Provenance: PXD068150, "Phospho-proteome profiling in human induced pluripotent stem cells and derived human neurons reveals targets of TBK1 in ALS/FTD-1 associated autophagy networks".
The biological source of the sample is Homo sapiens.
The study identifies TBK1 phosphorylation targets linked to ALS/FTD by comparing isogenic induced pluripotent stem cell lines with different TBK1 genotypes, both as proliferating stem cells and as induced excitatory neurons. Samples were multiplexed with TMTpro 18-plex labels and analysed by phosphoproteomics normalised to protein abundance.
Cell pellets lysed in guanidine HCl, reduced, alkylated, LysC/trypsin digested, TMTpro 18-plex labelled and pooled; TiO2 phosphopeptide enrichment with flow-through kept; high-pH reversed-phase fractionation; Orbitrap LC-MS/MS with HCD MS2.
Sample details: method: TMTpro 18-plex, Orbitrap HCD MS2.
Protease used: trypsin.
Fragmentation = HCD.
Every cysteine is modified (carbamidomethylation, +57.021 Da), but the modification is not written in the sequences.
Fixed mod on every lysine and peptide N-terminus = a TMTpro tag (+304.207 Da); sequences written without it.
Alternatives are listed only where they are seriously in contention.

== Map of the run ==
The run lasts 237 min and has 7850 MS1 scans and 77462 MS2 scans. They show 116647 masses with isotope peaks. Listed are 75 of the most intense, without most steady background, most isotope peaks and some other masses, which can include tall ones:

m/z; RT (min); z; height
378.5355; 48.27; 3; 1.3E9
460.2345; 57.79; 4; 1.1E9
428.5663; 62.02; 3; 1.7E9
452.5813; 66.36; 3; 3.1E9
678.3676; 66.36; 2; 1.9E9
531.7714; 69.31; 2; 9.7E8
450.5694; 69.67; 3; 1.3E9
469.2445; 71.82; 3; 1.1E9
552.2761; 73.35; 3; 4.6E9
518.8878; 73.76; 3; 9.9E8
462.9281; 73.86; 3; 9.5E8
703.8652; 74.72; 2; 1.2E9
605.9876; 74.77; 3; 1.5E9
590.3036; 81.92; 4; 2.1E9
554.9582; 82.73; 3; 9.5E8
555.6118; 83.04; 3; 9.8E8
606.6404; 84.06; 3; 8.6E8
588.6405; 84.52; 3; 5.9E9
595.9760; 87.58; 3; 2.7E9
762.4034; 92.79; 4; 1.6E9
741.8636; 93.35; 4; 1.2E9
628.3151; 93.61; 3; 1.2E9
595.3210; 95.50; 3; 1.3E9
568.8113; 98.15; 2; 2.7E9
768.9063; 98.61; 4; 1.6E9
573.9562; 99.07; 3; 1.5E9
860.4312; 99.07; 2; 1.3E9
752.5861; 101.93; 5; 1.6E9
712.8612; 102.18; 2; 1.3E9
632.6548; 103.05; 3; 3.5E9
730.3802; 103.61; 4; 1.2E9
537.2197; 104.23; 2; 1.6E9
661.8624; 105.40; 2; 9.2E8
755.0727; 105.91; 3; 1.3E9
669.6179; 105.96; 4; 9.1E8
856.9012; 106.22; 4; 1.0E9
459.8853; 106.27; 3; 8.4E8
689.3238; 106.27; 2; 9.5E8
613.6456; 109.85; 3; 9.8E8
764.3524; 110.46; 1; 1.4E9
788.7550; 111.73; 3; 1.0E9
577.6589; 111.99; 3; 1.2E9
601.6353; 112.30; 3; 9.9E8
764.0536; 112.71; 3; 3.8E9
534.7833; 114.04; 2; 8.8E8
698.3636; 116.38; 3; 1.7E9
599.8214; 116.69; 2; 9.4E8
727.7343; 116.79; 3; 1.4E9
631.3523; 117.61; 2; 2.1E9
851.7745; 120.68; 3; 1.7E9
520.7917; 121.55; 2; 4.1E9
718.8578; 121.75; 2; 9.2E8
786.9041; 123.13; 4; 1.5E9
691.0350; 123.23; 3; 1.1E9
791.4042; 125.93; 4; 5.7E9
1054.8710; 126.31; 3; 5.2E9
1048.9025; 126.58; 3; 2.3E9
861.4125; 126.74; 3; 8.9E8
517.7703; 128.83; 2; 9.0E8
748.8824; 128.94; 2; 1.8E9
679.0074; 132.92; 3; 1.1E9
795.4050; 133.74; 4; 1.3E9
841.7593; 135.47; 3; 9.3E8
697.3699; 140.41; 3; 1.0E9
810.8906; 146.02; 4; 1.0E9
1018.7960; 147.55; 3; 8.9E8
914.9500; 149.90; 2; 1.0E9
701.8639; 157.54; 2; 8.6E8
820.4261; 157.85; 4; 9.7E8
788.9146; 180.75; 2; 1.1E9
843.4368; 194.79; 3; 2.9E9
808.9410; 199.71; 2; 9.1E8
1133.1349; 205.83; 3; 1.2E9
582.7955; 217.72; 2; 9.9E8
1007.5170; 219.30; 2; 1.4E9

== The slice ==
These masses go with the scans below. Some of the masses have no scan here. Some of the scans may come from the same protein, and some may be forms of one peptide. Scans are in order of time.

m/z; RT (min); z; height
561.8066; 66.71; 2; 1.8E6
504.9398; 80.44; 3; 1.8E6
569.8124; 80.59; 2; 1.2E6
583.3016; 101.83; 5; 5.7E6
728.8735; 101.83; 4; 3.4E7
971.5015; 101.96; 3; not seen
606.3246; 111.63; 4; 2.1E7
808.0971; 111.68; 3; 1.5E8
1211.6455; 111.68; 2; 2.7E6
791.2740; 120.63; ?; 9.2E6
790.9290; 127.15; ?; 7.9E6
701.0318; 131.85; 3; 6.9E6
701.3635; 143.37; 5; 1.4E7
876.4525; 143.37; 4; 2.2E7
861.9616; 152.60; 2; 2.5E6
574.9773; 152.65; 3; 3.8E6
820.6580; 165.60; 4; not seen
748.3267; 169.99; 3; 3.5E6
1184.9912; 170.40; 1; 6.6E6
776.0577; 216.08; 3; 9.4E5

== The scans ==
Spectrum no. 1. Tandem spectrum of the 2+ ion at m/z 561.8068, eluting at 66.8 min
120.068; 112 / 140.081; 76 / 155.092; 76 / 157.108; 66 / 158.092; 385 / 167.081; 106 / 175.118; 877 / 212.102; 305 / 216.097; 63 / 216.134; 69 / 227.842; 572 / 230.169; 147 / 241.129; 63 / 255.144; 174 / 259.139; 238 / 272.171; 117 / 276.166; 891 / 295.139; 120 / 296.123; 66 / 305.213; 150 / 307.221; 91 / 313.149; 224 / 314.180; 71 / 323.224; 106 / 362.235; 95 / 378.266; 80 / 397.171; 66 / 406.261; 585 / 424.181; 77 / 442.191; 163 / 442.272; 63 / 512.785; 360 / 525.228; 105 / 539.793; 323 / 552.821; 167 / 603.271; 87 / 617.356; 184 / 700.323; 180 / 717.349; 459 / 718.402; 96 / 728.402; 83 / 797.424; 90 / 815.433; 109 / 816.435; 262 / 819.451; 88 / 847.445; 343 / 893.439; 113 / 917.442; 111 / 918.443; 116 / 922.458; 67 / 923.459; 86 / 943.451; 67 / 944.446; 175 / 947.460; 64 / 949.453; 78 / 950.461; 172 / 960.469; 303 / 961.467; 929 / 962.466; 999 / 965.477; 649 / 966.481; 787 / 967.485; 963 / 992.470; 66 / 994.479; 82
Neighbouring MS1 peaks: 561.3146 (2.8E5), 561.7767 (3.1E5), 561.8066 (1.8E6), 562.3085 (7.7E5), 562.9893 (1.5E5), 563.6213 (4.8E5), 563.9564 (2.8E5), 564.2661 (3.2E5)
Shortlist:
1. TPNTETR	0.99
Protein: Cytoskeleton-associated protein 2 (CKAP2, Q8WWK9)
Peaks accounted for:
175.118,y1
276.166,y2
717.349,y6
406.261,b1
617.356,b3
718.402,b4
847.445,b5
157.108,y1-H2O
158.092,y1-NH3
259.139,y2-NH3
603.271,y5-NH3
700.323,y6-NH3
378.266,a1
819.451,a5
295.139,PNT-H2O internal
313.149,PNT internal
442.191,PNTE internal
305.213,tag ion

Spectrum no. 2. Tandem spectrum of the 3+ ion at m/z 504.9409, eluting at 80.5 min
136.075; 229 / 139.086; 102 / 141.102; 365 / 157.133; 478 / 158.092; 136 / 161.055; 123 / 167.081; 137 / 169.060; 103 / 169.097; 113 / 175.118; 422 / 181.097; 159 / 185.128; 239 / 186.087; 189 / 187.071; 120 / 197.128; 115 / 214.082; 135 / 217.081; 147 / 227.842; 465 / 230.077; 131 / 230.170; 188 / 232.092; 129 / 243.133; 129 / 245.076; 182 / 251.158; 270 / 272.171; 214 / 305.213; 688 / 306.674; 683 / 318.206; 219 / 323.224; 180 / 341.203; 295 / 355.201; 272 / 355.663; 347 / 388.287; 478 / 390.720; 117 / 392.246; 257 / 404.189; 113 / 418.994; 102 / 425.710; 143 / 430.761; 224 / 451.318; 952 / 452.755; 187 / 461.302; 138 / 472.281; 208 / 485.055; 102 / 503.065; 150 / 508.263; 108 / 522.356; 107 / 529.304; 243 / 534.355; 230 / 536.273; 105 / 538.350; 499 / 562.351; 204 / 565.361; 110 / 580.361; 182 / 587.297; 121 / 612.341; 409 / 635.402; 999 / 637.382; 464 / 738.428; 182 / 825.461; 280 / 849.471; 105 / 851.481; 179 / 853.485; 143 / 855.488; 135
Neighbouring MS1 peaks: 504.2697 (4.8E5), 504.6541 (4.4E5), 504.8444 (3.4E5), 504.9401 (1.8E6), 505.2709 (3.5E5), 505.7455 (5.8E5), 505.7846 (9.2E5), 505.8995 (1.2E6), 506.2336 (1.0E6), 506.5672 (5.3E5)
Shortlist:
1. SHT(ph)PAPSK	0.99
Protein: Bromodomain and WD repeat-containing protein 1 (BRWD1, Q9NSI6)
Peaks accounted for:
451.318,y1
538.350,y2
635.402,y3
318.206,y3^2+
392.246,b1
529.304,b2
355.663,b3^2+
404.189,b4^2+
612.341,b3-H3PO4
306.674,b3-H3PO4^2+
355.201,b4-H3PO4^2+
390.720,b5-H3PO4^2+
472.281,prec-H3PO4^3+
305.213,tag ion

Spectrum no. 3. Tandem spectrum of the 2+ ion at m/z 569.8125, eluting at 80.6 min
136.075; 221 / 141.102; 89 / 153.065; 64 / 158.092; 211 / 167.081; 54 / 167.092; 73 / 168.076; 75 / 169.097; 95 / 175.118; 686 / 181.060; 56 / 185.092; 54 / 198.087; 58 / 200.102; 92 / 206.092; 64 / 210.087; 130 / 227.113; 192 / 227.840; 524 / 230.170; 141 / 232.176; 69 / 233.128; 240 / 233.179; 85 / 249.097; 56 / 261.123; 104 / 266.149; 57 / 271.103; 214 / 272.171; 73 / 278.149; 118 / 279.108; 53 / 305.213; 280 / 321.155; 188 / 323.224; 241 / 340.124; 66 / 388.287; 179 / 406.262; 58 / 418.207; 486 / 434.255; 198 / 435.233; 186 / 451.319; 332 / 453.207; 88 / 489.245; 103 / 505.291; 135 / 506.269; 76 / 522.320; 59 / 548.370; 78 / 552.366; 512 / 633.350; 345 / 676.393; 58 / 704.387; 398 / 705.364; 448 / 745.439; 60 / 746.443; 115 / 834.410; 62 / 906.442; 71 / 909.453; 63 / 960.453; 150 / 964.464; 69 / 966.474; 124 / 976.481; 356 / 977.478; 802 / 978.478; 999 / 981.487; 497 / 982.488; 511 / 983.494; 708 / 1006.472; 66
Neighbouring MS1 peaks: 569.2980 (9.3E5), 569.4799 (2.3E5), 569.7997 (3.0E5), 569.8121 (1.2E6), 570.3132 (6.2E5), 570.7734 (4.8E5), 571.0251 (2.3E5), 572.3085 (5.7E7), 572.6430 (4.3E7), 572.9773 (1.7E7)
Shortlist:
1. EAQAPYR	0.95
Protein: Xylosyl- and glucuronyltransferase LARGE2 (LARGE2, Q8N3Y3)
Peaks accounted for:
175.118,y1
435.233,y3
506.269,y4
705.364,y6
434.255,b1
505.291,b2
633.350,b3
704.387,b4
158.092,y1-NH3
321.155,y2-NH3
418.207,y3-NH3
489.245,y4-NH3
406.262,a1
676.393,a4
136.075,Imm-Y
305.213,tag ion

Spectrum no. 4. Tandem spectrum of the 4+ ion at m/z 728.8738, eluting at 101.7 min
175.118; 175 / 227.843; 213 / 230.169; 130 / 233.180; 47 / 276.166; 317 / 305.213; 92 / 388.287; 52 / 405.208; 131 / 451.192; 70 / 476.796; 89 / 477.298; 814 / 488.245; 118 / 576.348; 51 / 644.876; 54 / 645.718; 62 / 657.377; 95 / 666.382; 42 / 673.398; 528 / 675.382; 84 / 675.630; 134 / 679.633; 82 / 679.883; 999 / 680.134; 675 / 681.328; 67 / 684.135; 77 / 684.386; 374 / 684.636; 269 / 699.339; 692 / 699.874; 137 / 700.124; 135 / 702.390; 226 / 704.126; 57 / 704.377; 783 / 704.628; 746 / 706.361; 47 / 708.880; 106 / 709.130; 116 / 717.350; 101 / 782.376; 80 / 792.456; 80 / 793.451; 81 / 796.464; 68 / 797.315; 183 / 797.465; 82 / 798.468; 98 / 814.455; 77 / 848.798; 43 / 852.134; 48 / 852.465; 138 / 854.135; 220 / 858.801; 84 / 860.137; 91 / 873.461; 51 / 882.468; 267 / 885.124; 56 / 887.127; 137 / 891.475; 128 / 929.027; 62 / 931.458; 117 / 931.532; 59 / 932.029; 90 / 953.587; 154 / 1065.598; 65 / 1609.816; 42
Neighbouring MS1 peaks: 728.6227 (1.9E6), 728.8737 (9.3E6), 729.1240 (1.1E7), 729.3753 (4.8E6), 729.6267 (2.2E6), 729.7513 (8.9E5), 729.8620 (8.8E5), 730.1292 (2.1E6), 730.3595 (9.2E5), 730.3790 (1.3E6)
Shortlist:
1. TKDPTHDVKT(ph)PNT(ph)ETR	0.99
Protein: Cytoskeleton-associated protein 2 (CKAP2, Q8WWK9)
Peaks accounted for:
175.118,y1
276.166,y2
405.208,y3
797.315,y6
953.587,b3
477.298,b3^2+
576.348,b5^2+
644.876,b6^2+
702.390,b7^2+
645.718,b9^3+
488.245,y4-H3PO4
699.339,y6-H3PO4
706.361,y9-H3PO4^2+
931.458,y13-H3PO4^2+
704.377,prec-H3PO4^4+
451.192,DPTH internal
305.213,tag ion
704.628,prec-H3PO4^4+ iso1

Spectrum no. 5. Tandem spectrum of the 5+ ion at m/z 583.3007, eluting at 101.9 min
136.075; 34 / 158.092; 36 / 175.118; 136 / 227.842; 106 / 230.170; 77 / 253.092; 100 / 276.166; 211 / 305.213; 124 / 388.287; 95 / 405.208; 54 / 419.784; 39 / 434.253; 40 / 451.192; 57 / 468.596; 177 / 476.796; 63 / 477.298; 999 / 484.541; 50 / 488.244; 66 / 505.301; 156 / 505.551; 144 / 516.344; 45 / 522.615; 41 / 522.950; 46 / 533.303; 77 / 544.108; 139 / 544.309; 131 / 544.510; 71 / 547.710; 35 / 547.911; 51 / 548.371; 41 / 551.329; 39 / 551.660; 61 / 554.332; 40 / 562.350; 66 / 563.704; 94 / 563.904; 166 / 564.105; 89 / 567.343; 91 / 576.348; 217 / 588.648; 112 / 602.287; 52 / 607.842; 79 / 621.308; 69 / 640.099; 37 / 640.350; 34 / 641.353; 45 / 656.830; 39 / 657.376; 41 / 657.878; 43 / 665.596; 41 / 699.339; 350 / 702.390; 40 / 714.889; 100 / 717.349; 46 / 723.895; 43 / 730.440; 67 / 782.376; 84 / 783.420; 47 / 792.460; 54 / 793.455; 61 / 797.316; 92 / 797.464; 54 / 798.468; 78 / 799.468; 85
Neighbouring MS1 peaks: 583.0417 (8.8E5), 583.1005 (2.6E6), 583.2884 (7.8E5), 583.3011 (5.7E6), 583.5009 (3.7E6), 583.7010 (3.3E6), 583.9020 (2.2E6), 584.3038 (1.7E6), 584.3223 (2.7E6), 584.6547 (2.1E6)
Same neutral mass as scan 4, at another charge and at about the same time. Recurring here: that scan's b3^2+, b5^2+, b7^2+, y1, y2, y3 and y6.
Shortlist:
1. TKDPTHDVKT(ph)PNT(ph)ETR	0.98
Protein: Cytoskeleton-associated protein 2 (CKAP2, Q8WWK9)
Peaks accounted for:
175.118,y1
276.166,y2
405.208,y3
797.316,y6
419.784,b2^2+
477.298,b3^2+
576.348,b5^2+
702.390,b7^2+
468.596,b7^3+
158.092,y1-NH3
488.244,y4-H3PO4
602.287,y5-H3PO4
699.339,y6-H3PO4
656.830,y8-H3PO4^2+
567.343,b5-H2O^2+
563.704,prec-H3PO4^5+
253.092,HD internal
451.192,DPTH internal
305.213,tag ion
563.904,prec-H3PO4^5+ iso1
564.105,prec-H3PO4^5+ iso2

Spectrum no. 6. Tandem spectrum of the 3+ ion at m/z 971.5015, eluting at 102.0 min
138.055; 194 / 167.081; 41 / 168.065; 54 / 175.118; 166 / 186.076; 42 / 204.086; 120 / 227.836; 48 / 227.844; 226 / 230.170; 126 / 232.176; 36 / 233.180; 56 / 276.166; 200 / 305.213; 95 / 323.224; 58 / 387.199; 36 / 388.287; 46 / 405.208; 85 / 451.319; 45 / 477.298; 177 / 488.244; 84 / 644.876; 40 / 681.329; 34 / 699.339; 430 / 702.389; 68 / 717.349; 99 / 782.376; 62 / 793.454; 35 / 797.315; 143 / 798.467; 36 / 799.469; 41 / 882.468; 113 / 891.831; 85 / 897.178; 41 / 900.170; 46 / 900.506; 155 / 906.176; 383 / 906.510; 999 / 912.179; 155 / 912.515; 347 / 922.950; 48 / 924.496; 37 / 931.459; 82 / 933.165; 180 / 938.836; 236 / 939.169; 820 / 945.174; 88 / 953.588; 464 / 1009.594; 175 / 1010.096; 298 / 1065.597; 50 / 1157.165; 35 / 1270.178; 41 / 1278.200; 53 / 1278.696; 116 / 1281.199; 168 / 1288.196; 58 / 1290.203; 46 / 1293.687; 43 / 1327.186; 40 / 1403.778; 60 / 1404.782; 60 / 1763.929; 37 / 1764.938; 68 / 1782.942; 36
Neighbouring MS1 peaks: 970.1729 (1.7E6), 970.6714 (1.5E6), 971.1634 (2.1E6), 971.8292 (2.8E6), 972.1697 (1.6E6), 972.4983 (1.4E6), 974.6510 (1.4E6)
The same neutral mass as scan 5, at another charge and at about the same time. Shared peaks include scan 5's b3^2+, b7^2+, y1, y2, y3 and y6.
Shortlist:
1. TKDPTHDVKT(ph)PNT(ph)ETR	0.90
Protein: Cytoskeleton-associated protein 2 (CKAP2, Q8WWK9)
Peaks accounted for:
175.118,y1
276.166,y2
405.208,y3
797.315,y6
953.588,b3
477.298,b3^2+
644.876,b6^2+
1403.778,b7
702.389,b7^2+
387.199,y3-H2O
488.244,y4-H3PO4
699.339,y6-H3PO4
931.459,y13-H3PO4^2+
1009.594,b10-H3PO4^2+
1270.178,b14-H3PO4^2+
938.836,prec-H3PO4^3+
305.213,tag ion
1010.096,b10-H3PO4^2+ iso1
1404.782,b7 iso1

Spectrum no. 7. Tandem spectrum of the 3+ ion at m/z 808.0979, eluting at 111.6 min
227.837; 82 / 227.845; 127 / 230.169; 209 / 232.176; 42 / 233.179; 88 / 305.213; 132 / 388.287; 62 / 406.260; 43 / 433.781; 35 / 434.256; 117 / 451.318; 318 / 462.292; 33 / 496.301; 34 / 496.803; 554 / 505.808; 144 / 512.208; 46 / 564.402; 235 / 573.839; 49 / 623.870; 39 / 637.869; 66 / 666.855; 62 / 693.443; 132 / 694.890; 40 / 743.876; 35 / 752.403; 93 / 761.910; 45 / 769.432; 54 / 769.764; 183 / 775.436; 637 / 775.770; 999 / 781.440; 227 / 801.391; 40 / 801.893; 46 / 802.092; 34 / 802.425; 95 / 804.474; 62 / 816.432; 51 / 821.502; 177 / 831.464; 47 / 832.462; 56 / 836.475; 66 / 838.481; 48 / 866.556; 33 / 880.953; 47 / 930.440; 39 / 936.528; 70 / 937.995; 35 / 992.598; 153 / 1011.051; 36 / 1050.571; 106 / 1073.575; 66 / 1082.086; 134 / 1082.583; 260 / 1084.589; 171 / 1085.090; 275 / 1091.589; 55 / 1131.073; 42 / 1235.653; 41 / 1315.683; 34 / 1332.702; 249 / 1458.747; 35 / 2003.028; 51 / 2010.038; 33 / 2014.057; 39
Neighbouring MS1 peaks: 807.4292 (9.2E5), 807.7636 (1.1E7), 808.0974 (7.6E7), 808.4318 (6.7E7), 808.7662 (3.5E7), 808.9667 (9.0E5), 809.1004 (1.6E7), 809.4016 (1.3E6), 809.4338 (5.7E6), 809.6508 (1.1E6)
Shortlist:
1. EKGS(ph)PGQNDQELK	0.99
Protein: tRNA dimethylallyltransferase (TRIT1, Q9H3H1)
Peaks accounted for:
451.318,y1
564.402,y2
693.443,y3
821.502,y4
936.528,y5
1050.571,y6
1235.653,y8
1332.702,y9
666.855,y9^2+
434.256,b1
866.556,b2
433.781,b2^2+
462.292,b3^2+
743.876,b8^2+
801.391,b9^2+
804.474,y4-NH3
1315.683,y9-NH3
1458.747,y11-H3PO4
992.598,b4-H3PO4
496.803,b4-H3PO4^2+
573.839,b6-H3PO4^2+
637.869,b7-H3PO4^2+
694.890,b8-H3PO4^2+
752.403,b9-H3PO4^2+
816.432,b10-H3PO4^2+
880.953,b11-H3PO4^2+
406.260,a1
775.436,prec-H3PO4^3+
802.092,prec-H2O^3+
802.425,prec-NH3^3+
512.208,PGQND internal
305.213,tag ion
775.770,prec-H3PO4^3+ iso1
801.893,b9^2+ iso1

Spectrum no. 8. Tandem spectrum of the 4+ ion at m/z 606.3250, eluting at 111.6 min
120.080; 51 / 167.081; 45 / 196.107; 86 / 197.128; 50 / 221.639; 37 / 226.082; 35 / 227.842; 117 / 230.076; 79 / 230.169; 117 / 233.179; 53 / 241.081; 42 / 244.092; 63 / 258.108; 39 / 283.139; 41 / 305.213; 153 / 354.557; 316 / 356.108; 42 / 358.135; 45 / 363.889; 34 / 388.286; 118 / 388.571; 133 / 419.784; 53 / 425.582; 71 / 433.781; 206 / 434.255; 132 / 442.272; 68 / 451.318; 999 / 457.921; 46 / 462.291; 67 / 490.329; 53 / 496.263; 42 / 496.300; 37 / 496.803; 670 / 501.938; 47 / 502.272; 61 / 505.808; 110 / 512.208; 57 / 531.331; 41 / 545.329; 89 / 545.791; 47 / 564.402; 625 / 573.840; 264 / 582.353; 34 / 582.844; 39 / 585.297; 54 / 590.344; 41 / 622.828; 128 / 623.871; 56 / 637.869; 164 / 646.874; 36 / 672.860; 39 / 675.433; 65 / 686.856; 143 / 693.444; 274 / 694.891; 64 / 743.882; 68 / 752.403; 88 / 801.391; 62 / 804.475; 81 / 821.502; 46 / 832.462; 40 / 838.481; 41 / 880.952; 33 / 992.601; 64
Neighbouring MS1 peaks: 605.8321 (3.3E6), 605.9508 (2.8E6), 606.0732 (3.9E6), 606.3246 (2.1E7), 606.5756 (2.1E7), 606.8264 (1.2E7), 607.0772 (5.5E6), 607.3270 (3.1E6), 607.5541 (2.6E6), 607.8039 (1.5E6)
The same neutral mass as scan 7, in a different charge state and at about the same time. Shared peaks include scan 7's b2^2+, b3^2+, b8^2+, b9^2+, y1, y2, y3 and y4.
Shortlist:
1. EKGS(ph)PGQNDQELK	0.99
Protein: tRNA dimethylallyltransferase (TRIT1, Q9H3H1)
Peaks accounted for:
451.318,y1
564.402,y2
693.444,y3
821.502,y4
434.255,b1
433.781,b2^2+
462.291,b3^2+
545.791,b4^2+
622.828,b6^2+
686.856,b7^2+
743.882,b8^2+
801.391,b9^2+
675.433,y3-H2O
804.475,y4-NH3
992.601,b4-H3PO4
496.803,b4-H3PO4^2+
545.329,b5-H3PO4^2+
573.840,b6-H3PO4^2+
637.869,b7-H3PO4^2+
694.891,b8-H3PO4^2+
752.403,b9-H3PO4^2+
880.952,b11-H3PO4^2+
230.076,ND internal
244.092,DQ internal
258.108,QE internal
283.139,PGQ internal
358.135,QND internal
490.329,KG internal
512.208,PGQND internal
305.213,tag ion

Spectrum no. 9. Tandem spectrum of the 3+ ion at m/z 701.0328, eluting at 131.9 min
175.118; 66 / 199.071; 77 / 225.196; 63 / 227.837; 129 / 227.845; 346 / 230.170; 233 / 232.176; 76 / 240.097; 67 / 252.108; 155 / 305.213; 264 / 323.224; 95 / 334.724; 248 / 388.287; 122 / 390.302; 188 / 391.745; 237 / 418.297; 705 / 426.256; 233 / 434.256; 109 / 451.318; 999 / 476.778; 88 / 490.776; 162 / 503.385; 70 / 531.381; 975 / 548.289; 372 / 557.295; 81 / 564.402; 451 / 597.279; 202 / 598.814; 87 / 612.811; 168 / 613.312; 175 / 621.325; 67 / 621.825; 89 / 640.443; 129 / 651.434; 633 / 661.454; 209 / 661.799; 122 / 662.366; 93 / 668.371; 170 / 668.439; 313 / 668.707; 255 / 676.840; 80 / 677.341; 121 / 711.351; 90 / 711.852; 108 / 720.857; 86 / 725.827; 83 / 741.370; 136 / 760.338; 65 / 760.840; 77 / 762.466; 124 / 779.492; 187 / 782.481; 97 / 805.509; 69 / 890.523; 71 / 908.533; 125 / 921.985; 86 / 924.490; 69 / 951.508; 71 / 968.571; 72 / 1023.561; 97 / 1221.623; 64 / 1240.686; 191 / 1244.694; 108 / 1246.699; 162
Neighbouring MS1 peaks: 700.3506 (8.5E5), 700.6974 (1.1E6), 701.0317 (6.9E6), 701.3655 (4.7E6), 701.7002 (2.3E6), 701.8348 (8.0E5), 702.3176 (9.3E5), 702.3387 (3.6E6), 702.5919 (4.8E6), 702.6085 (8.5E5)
Shortlist:
1. LLHNS(ph)EDEQSLK	0.99
Protein: Bromodomain and WD repeat-containing protein 1 (BRWD1, Q9NSI6)
Peaks accounted for:
451.318,y1
564.402,y2
651.434,y3
779.492,y4
908.533,y5
1023.561,y6
418.297,b1
531.381,b2
668.439,b3
334.724,b3^2+
782.481,b4
391.745,b4^2+
597.279,b7^2+
661.799,b8^2+
725.827,b9^2+
762.466,y4-NH3
890.523,y5-H2O
1221.623,y8-H3PO4
426.256,b5-H3PO4^2+
490.776,b6-H3PO4^2+
548.289,b7-H3PO4^2+
612.811,b8-H3PO4^2+
676.840,b9-H3PO4^2+
760.338,b10-H2O^2+
390.302,a1
503.385,a2
640.443,a3
668.371,prec-H3PO4^3+
252.108,HN internal
305.213,tag ion
613.312,b8-H3PO4^2+ iso1
668.707,prec-H3PO4^3+ iso1
677.341,b9-H3PO4^2+ iso1
760.840,b10-H2O^2+ iso1

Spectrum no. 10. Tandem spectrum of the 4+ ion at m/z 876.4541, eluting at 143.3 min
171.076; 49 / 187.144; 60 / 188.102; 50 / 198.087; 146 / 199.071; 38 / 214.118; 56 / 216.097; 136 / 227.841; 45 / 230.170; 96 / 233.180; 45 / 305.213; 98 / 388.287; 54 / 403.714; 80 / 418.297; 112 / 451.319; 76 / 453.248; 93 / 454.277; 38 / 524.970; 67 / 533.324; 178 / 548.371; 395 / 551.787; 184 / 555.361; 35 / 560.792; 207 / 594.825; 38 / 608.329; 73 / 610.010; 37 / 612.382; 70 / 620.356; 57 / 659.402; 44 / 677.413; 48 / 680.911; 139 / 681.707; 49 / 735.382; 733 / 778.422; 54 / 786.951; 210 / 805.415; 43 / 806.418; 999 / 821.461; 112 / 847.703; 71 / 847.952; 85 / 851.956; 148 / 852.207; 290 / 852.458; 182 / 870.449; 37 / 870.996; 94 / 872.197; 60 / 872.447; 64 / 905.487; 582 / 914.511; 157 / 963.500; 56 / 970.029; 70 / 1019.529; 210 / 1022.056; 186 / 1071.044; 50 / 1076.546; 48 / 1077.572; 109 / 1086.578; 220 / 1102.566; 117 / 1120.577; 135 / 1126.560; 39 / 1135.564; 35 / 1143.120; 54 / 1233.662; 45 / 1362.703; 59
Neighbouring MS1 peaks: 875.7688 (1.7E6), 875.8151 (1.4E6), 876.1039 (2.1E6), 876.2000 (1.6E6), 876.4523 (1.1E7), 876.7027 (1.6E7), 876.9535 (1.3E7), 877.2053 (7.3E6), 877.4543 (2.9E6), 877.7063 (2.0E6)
Shortlist:
1. LDSDAVNTIESQSVS(ph)PDHNKEPK	0.99
Protein: tRNA dimethylallyltransferase (TRIT1, Q9H3H1)
Peaks accounted for:
451.319,y1
548.371,y2
677.413,y3
555.361,y4^2+
612.382,y5^2+
680.911,y6^2+
454.277,y6^3+
786.951,y8^2+
524.970,y8^3+
870.449,y9^2+
963.500,y11^2+
1071.044,y13^2+
1135.564,y14^2+
418.297,b1
533.324,b2
620.356,b3
735.382,b4
806.418,b5
905.487,b6
1019.529,b7
1120.577,b8
1233.662,b9
1362.703,b10
659.402,y3-H2O
821.461,y9-H3PO4^2+
870.996,y10-H3PO4^2+
914.511,y11-H3PO4^2+
1022.056,y13-H3PO4^2+
1086.578,y14-H3PO4^2+
1126.560,y14-H2O^2+
1143.120,y15-H3PO4^2+
1102.566,b8-H2O
778.422,a5
851.956,prec-H3PO4^4+
872.197,prec-NH3^4+
188.102,NT-CO internal
198.087,NT-H2O internal
214.118,VN internal
216.097,NT internal
305.213,tag ion
852.207,prec-H3PO4^4+ iso1
852.458,prec-H3PO4^4+ iso2
872.447,prec-NH3^4+ iso1

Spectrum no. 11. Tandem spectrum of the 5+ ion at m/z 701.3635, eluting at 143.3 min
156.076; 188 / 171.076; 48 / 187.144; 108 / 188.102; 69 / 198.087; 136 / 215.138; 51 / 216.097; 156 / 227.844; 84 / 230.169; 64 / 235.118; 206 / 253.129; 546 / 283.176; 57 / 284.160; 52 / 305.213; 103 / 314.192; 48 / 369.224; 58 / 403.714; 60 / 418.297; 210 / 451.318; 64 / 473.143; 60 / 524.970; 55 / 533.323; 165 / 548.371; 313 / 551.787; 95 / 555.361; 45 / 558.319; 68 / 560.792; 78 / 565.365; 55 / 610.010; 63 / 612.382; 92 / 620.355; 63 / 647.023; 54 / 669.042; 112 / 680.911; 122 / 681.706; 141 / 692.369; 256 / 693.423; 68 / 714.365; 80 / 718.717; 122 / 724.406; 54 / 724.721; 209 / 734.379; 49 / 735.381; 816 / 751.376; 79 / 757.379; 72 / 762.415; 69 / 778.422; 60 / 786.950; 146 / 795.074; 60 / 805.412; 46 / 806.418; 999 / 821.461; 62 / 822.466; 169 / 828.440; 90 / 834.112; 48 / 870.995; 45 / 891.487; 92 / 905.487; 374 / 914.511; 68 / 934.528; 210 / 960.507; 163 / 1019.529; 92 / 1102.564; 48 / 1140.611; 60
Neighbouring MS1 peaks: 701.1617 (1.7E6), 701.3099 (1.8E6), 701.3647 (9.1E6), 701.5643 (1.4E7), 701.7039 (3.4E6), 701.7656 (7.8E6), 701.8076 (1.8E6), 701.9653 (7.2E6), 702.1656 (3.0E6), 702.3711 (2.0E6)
Same neutral mass as scan 10, at another charge and at about the same time. Shared peaks include scan 10's b7, y1, y2, y4^2+, y5^2+, y6^2+, y8^2+ and y8^3+.
Shortlist:
1. LDSDAVNTIESQSVS(ph)PDHNKEPK	0.98
Protein: tRNA dimethylallyltransferase (TRIT1, Q9H3H1)
Peaks accounted for:
451.318,y1
548.371,y2
555.361,y4^2+
612.382,y5^2+
680.911,y6^2+
786.950,y8^2+
524.970,y8^3+
714.365,y13^3+
757.379,y14^3+
795.074,y15^3+
418.297,b1
533.323,b2
620.355,b3
735.381,b4
806.418,b5
905.487,b6
1019.529,b7
821.461,y9-H3PO4^2+
870.995,y10-H3PO4^2+
914.511,y11-H3PO4^2+
1102.564,b8-H2O
778.422,a5
187.144,TI-CO internal
188.102,NT-CO internal
198.087,NT-H2O internal
215.138,TI internal
216.097,NT internal
305.213,tag ion

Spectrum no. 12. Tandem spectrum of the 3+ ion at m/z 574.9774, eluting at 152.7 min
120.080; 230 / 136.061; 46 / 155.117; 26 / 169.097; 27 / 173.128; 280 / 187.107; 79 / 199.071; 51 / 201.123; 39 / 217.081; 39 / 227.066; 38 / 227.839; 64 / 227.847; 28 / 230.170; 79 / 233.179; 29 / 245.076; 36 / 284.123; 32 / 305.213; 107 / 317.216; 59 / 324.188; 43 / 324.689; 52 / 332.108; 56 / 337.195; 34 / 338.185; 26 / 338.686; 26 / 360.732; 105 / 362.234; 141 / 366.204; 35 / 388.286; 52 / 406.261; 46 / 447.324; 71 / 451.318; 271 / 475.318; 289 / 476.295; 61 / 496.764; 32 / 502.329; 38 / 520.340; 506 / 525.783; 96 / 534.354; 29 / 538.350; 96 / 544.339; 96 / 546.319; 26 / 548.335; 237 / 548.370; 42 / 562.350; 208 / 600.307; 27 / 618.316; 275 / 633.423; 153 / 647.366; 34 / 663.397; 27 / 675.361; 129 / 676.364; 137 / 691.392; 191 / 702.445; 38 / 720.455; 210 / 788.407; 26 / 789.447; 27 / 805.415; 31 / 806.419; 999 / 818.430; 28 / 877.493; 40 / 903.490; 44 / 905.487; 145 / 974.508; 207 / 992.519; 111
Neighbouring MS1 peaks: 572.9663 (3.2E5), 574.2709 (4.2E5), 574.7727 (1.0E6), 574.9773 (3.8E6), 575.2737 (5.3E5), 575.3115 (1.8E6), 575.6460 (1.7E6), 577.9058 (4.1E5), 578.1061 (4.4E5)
Shortlist:
1. GLSEDVSIS(ph)K	0.99
Protein: 116 kDa U5 small nuclear ribonucleoprotein component (EFTUD2, Q15029)
Peaks accounted for:
451.318,y1
618.316,y2
366.204,y3^2+
818.430,y4
362.234,b1
475.318,b2
562.350,b3
691.392,b4
806.419,b5
905.487,b6
992.519,b7
520.340,y2-H3PO4
600.307,y2-H2O
633.423,y3-H3PO4
317.216,y3-H3PO4^2+
720.455,y4-H3PO4
360.732,y4-H3PO4^2+
544.339,b3-H2O
788.407,b5-H2O
974.508,b7-H2O
447.324,a2
534.354,a3
663.397,a4
877.493,a6
169.097,VS-H2O internal
173.128,LS-CO internal
187.107,VS internal
199.071,SE-H2O internal
201.123,LS internal
217.081,SE internal
227.066,ED-H2O internal
245.076,ED internal
332.108,SED internal
305.213,tag ion

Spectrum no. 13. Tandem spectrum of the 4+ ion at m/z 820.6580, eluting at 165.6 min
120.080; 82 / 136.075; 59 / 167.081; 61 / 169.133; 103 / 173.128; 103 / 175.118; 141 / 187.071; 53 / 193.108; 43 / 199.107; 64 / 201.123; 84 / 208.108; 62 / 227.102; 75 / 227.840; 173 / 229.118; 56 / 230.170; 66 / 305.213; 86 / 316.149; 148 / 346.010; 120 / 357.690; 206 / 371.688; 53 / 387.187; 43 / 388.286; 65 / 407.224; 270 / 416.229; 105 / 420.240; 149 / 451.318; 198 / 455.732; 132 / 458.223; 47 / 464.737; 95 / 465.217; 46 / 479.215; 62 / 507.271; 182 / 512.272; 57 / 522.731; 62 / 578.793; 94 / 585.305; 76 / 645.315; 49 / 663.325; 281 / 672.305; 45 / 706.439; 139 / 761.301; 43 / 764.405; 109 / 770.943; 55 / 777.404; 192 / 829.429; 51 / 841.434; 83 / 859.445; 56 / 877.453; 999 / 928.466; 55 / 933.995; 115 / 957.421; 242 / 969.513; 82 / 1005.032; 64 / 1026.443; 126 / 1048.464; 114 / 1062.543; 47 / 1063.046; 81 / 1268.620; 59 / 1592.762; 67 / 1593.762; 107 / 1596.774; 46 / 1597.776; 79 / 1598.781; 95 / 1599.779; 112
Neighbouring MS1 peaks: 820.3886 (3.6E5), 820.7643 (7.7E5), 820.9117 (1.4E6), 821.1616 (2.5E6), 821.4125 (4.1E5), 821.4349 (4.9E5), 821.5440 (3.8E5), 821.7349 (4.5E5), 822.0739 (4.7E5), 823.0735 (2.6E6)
Shortlist: unassigned

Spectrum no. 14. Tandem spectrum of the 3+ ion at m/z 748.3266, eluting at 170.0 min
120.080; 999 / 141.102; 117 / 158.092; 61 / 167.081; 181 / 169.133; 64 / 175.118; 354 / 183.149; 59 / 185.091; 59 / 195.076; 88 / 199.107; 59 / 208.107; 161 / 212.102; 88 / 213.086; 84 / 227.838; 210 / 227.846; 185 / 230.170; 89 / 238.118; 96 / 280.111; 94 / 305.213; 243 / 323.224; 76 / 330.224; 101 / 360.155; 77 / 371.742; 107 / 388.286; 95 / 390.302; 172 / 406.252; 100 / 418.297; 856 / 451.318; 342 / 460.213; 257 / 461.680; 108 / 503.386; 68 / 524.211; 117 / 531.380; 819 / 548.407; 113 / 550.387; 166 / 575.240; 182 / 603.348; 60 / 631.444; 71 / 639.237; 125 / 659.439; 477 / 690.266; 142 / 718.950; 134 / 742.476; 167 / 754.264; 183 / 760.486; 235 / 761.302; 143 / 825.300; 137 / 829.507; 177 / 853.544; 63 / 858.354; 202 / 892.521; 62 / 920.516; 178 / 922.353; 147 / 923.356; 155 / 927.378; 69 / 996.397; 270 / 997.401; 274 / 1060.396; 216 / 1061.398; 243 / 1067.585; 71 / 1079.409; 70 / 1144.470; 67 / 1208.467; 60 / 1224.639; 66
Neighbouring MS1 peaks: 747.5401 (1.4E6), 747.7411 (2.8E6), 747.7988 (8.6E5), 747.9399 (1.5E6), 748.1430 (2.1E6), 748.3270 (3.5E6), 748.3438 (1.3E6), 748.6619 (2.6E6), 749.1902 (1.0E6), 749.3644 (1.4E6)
Shortlist:
1. LLQTCFSS(ph)PADDSM(ox)DR	0.85
2. LLQTCFS(ph)SPADDSM(ox)DR	0.15
Positional isomers that this scan does not fully resolve.
Protein: Hsp70-binding protein 1 (HSPBP1, Q9NZL4)
Peaks accounted for under the best match:
175.118,y1
524.211,y4
639.237,y5
754.264,y6
825.300,y7
922.353,y8
461.680,y8^2+
418.297,b1
531.380,b2
659.439,b3
760.486,b4
920.516,b5
1067.585,b6
158.092,y1-NH3
460.213,y4-CH4SO
575.240,y5-CH4SO
690.266,y6-CH4SO
761.302,y7-CH4SO
858.354,y8-CH4SO
742.476,b4-H2O
390.302,a1
503.386,a2
631.444,a3
892.521,a5
120.080,Imm-F
305.213,tag ion
923.356,y8 iso1

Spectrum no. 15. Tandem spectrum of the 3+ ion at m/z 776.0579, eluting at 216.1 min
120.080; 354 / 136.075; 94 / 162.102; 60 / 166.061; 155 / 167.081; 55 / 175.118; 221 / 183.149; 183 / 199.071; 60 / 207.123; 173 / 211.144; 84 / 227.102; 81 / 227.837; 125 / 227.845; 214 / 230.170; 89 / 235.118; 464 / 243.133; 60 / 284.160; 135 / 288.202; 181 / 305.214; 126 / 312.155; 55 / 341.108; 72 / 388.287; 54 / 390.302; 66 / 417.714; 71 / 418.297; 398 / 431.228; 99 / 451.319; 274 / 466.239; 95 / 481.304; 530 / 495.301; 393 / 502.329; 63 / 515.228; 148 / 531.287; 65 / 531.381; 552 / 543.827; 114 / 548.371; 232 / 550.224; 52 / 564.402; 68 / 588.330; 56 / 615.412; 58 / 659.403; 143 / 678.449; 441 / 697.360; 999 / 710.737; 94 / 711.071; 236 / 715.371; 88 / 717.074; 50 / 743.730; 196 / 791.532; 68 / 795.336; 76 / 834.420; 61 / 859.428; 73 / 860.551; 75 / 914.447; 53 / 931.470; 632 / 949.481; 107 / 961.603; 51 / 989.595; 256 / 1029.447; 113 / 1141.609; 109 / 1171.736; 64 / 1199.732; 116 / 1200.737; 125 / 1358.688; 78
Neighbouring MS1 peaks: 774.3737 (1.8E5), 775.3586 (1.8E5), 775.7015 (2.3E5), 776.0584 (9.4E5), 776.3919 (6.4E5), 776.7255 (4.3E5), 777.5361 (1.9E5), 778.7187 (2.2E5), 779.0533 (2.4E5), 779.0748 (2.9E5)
Shortlist:
1. LLFIS(ph)EPIPHPS(ph)NELR	0.99
Protein: Protein DBF4 homolog A (DBF4, Q9UBU7)
Peaks accounted for:
175.118,y1
288.202,y2
531.287,y4
795.336,y6
1029.447,y8
515.228,y8^2+
418.297,b1
531.381,b2
678.449,b3
791.532,b4
697.360,y6-H3PO4
834.420,y7-H3PO4
417.714,y7-H3PO4^2+
931.470,y8-H3PO4
466.239,y8-H3PO4^2+
1141.609,y10-H3PO4
860.551,b5-H3PO4
989.595,b6-H3PO4
1199.732,b8-H3PO4
390.302,a1
183.149,PI-CO internal
207.123,PH-CO internal
211.144,PI internal
227.102,EP internal
235.118,PH internal
243.133,EL internal
120.080,Imm-F
305.214,tag ion
1200.737,b8-H3PO4 iso1

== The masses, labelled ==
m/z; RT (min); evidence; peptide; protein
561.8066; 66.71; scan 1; TPNTETR; CKAP2
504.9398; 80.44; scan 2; SHT(ph)PAPSK; BRWD1
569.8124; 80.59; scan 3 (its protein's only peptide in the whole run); EAQAPYR; LARGE2 (rests on one peptide)
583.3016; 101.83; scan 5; TKDPTHDVKT(ph)PNT(ph)ETR; CKAP2
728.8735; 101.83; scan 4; TKDPTHDVKT(ph)PNT(ph)ETR; CKAP2
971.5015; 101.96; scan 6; TKDPTHDVKT(ph)PNT(ph)ETR; CKAP2
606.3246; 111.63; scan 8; EKGS(ph)PGQNDQELK; TRIT1
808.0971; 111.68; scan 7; EKGS(ph)PGQNDQELK; TRIT1
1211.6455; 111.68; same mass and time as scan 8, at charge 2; EKGS(ph)PGQNDQELK; TRIT1
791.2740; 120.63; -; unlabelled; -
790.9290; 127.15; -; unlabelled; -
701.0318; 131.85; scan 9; LLHNS(ph)EDEQSLK; BRWD1
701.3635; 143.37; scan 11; LDSDAVNTIESQSVS(ph)PDHNKEPK; TRIT1
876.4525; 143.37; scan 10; LDSDAVNTIESQSVS(ph)PDHNKEPK; TRIT1
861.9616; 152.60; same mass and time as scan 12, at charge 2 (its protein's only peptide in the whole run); GLSEDVSIS(ph)K; EFTUD2 (rests on one peptide)
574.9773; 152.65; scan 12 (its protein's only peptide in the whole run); GLSEDVSIS(ph)K; EFTUD2 (rests on one peptide)
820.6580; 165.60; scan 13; unlabelled; -
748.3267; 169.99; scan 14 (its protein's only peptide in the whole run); LLQTCFSS(ph)PADDSM(ox)DR (site uncertain); HSPBP1 (rests on one peptide)
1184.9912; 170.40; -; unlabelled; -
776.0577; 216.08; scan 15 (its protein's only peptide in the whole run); LLFIS(ph)EPIPHPS(ph)NELR; DBF4 (rests on one peptide)

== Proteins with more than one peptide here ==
- Scans 1, 4, 5 and 6: 2 peptides of Cytoskeleton-associated protein 2 (CKAP2, Q8WWK9). These scans cover residues 570-585 of its 683 residues.
- Scans 2 and 9: 2 peptides of Bromodomain and WD repeat-containing protein 1 (BRWD1, Q9NSI6). These scans cover residues 1674-1685 and 1740-1747 of its 2320 residues.
- Scans 7, 8, 10 and 11: 2 peptides of tRNA dimethylallyltransferase (TRIT1, Q9H3H1). These scans cover residues 429-464 of its 467 residues.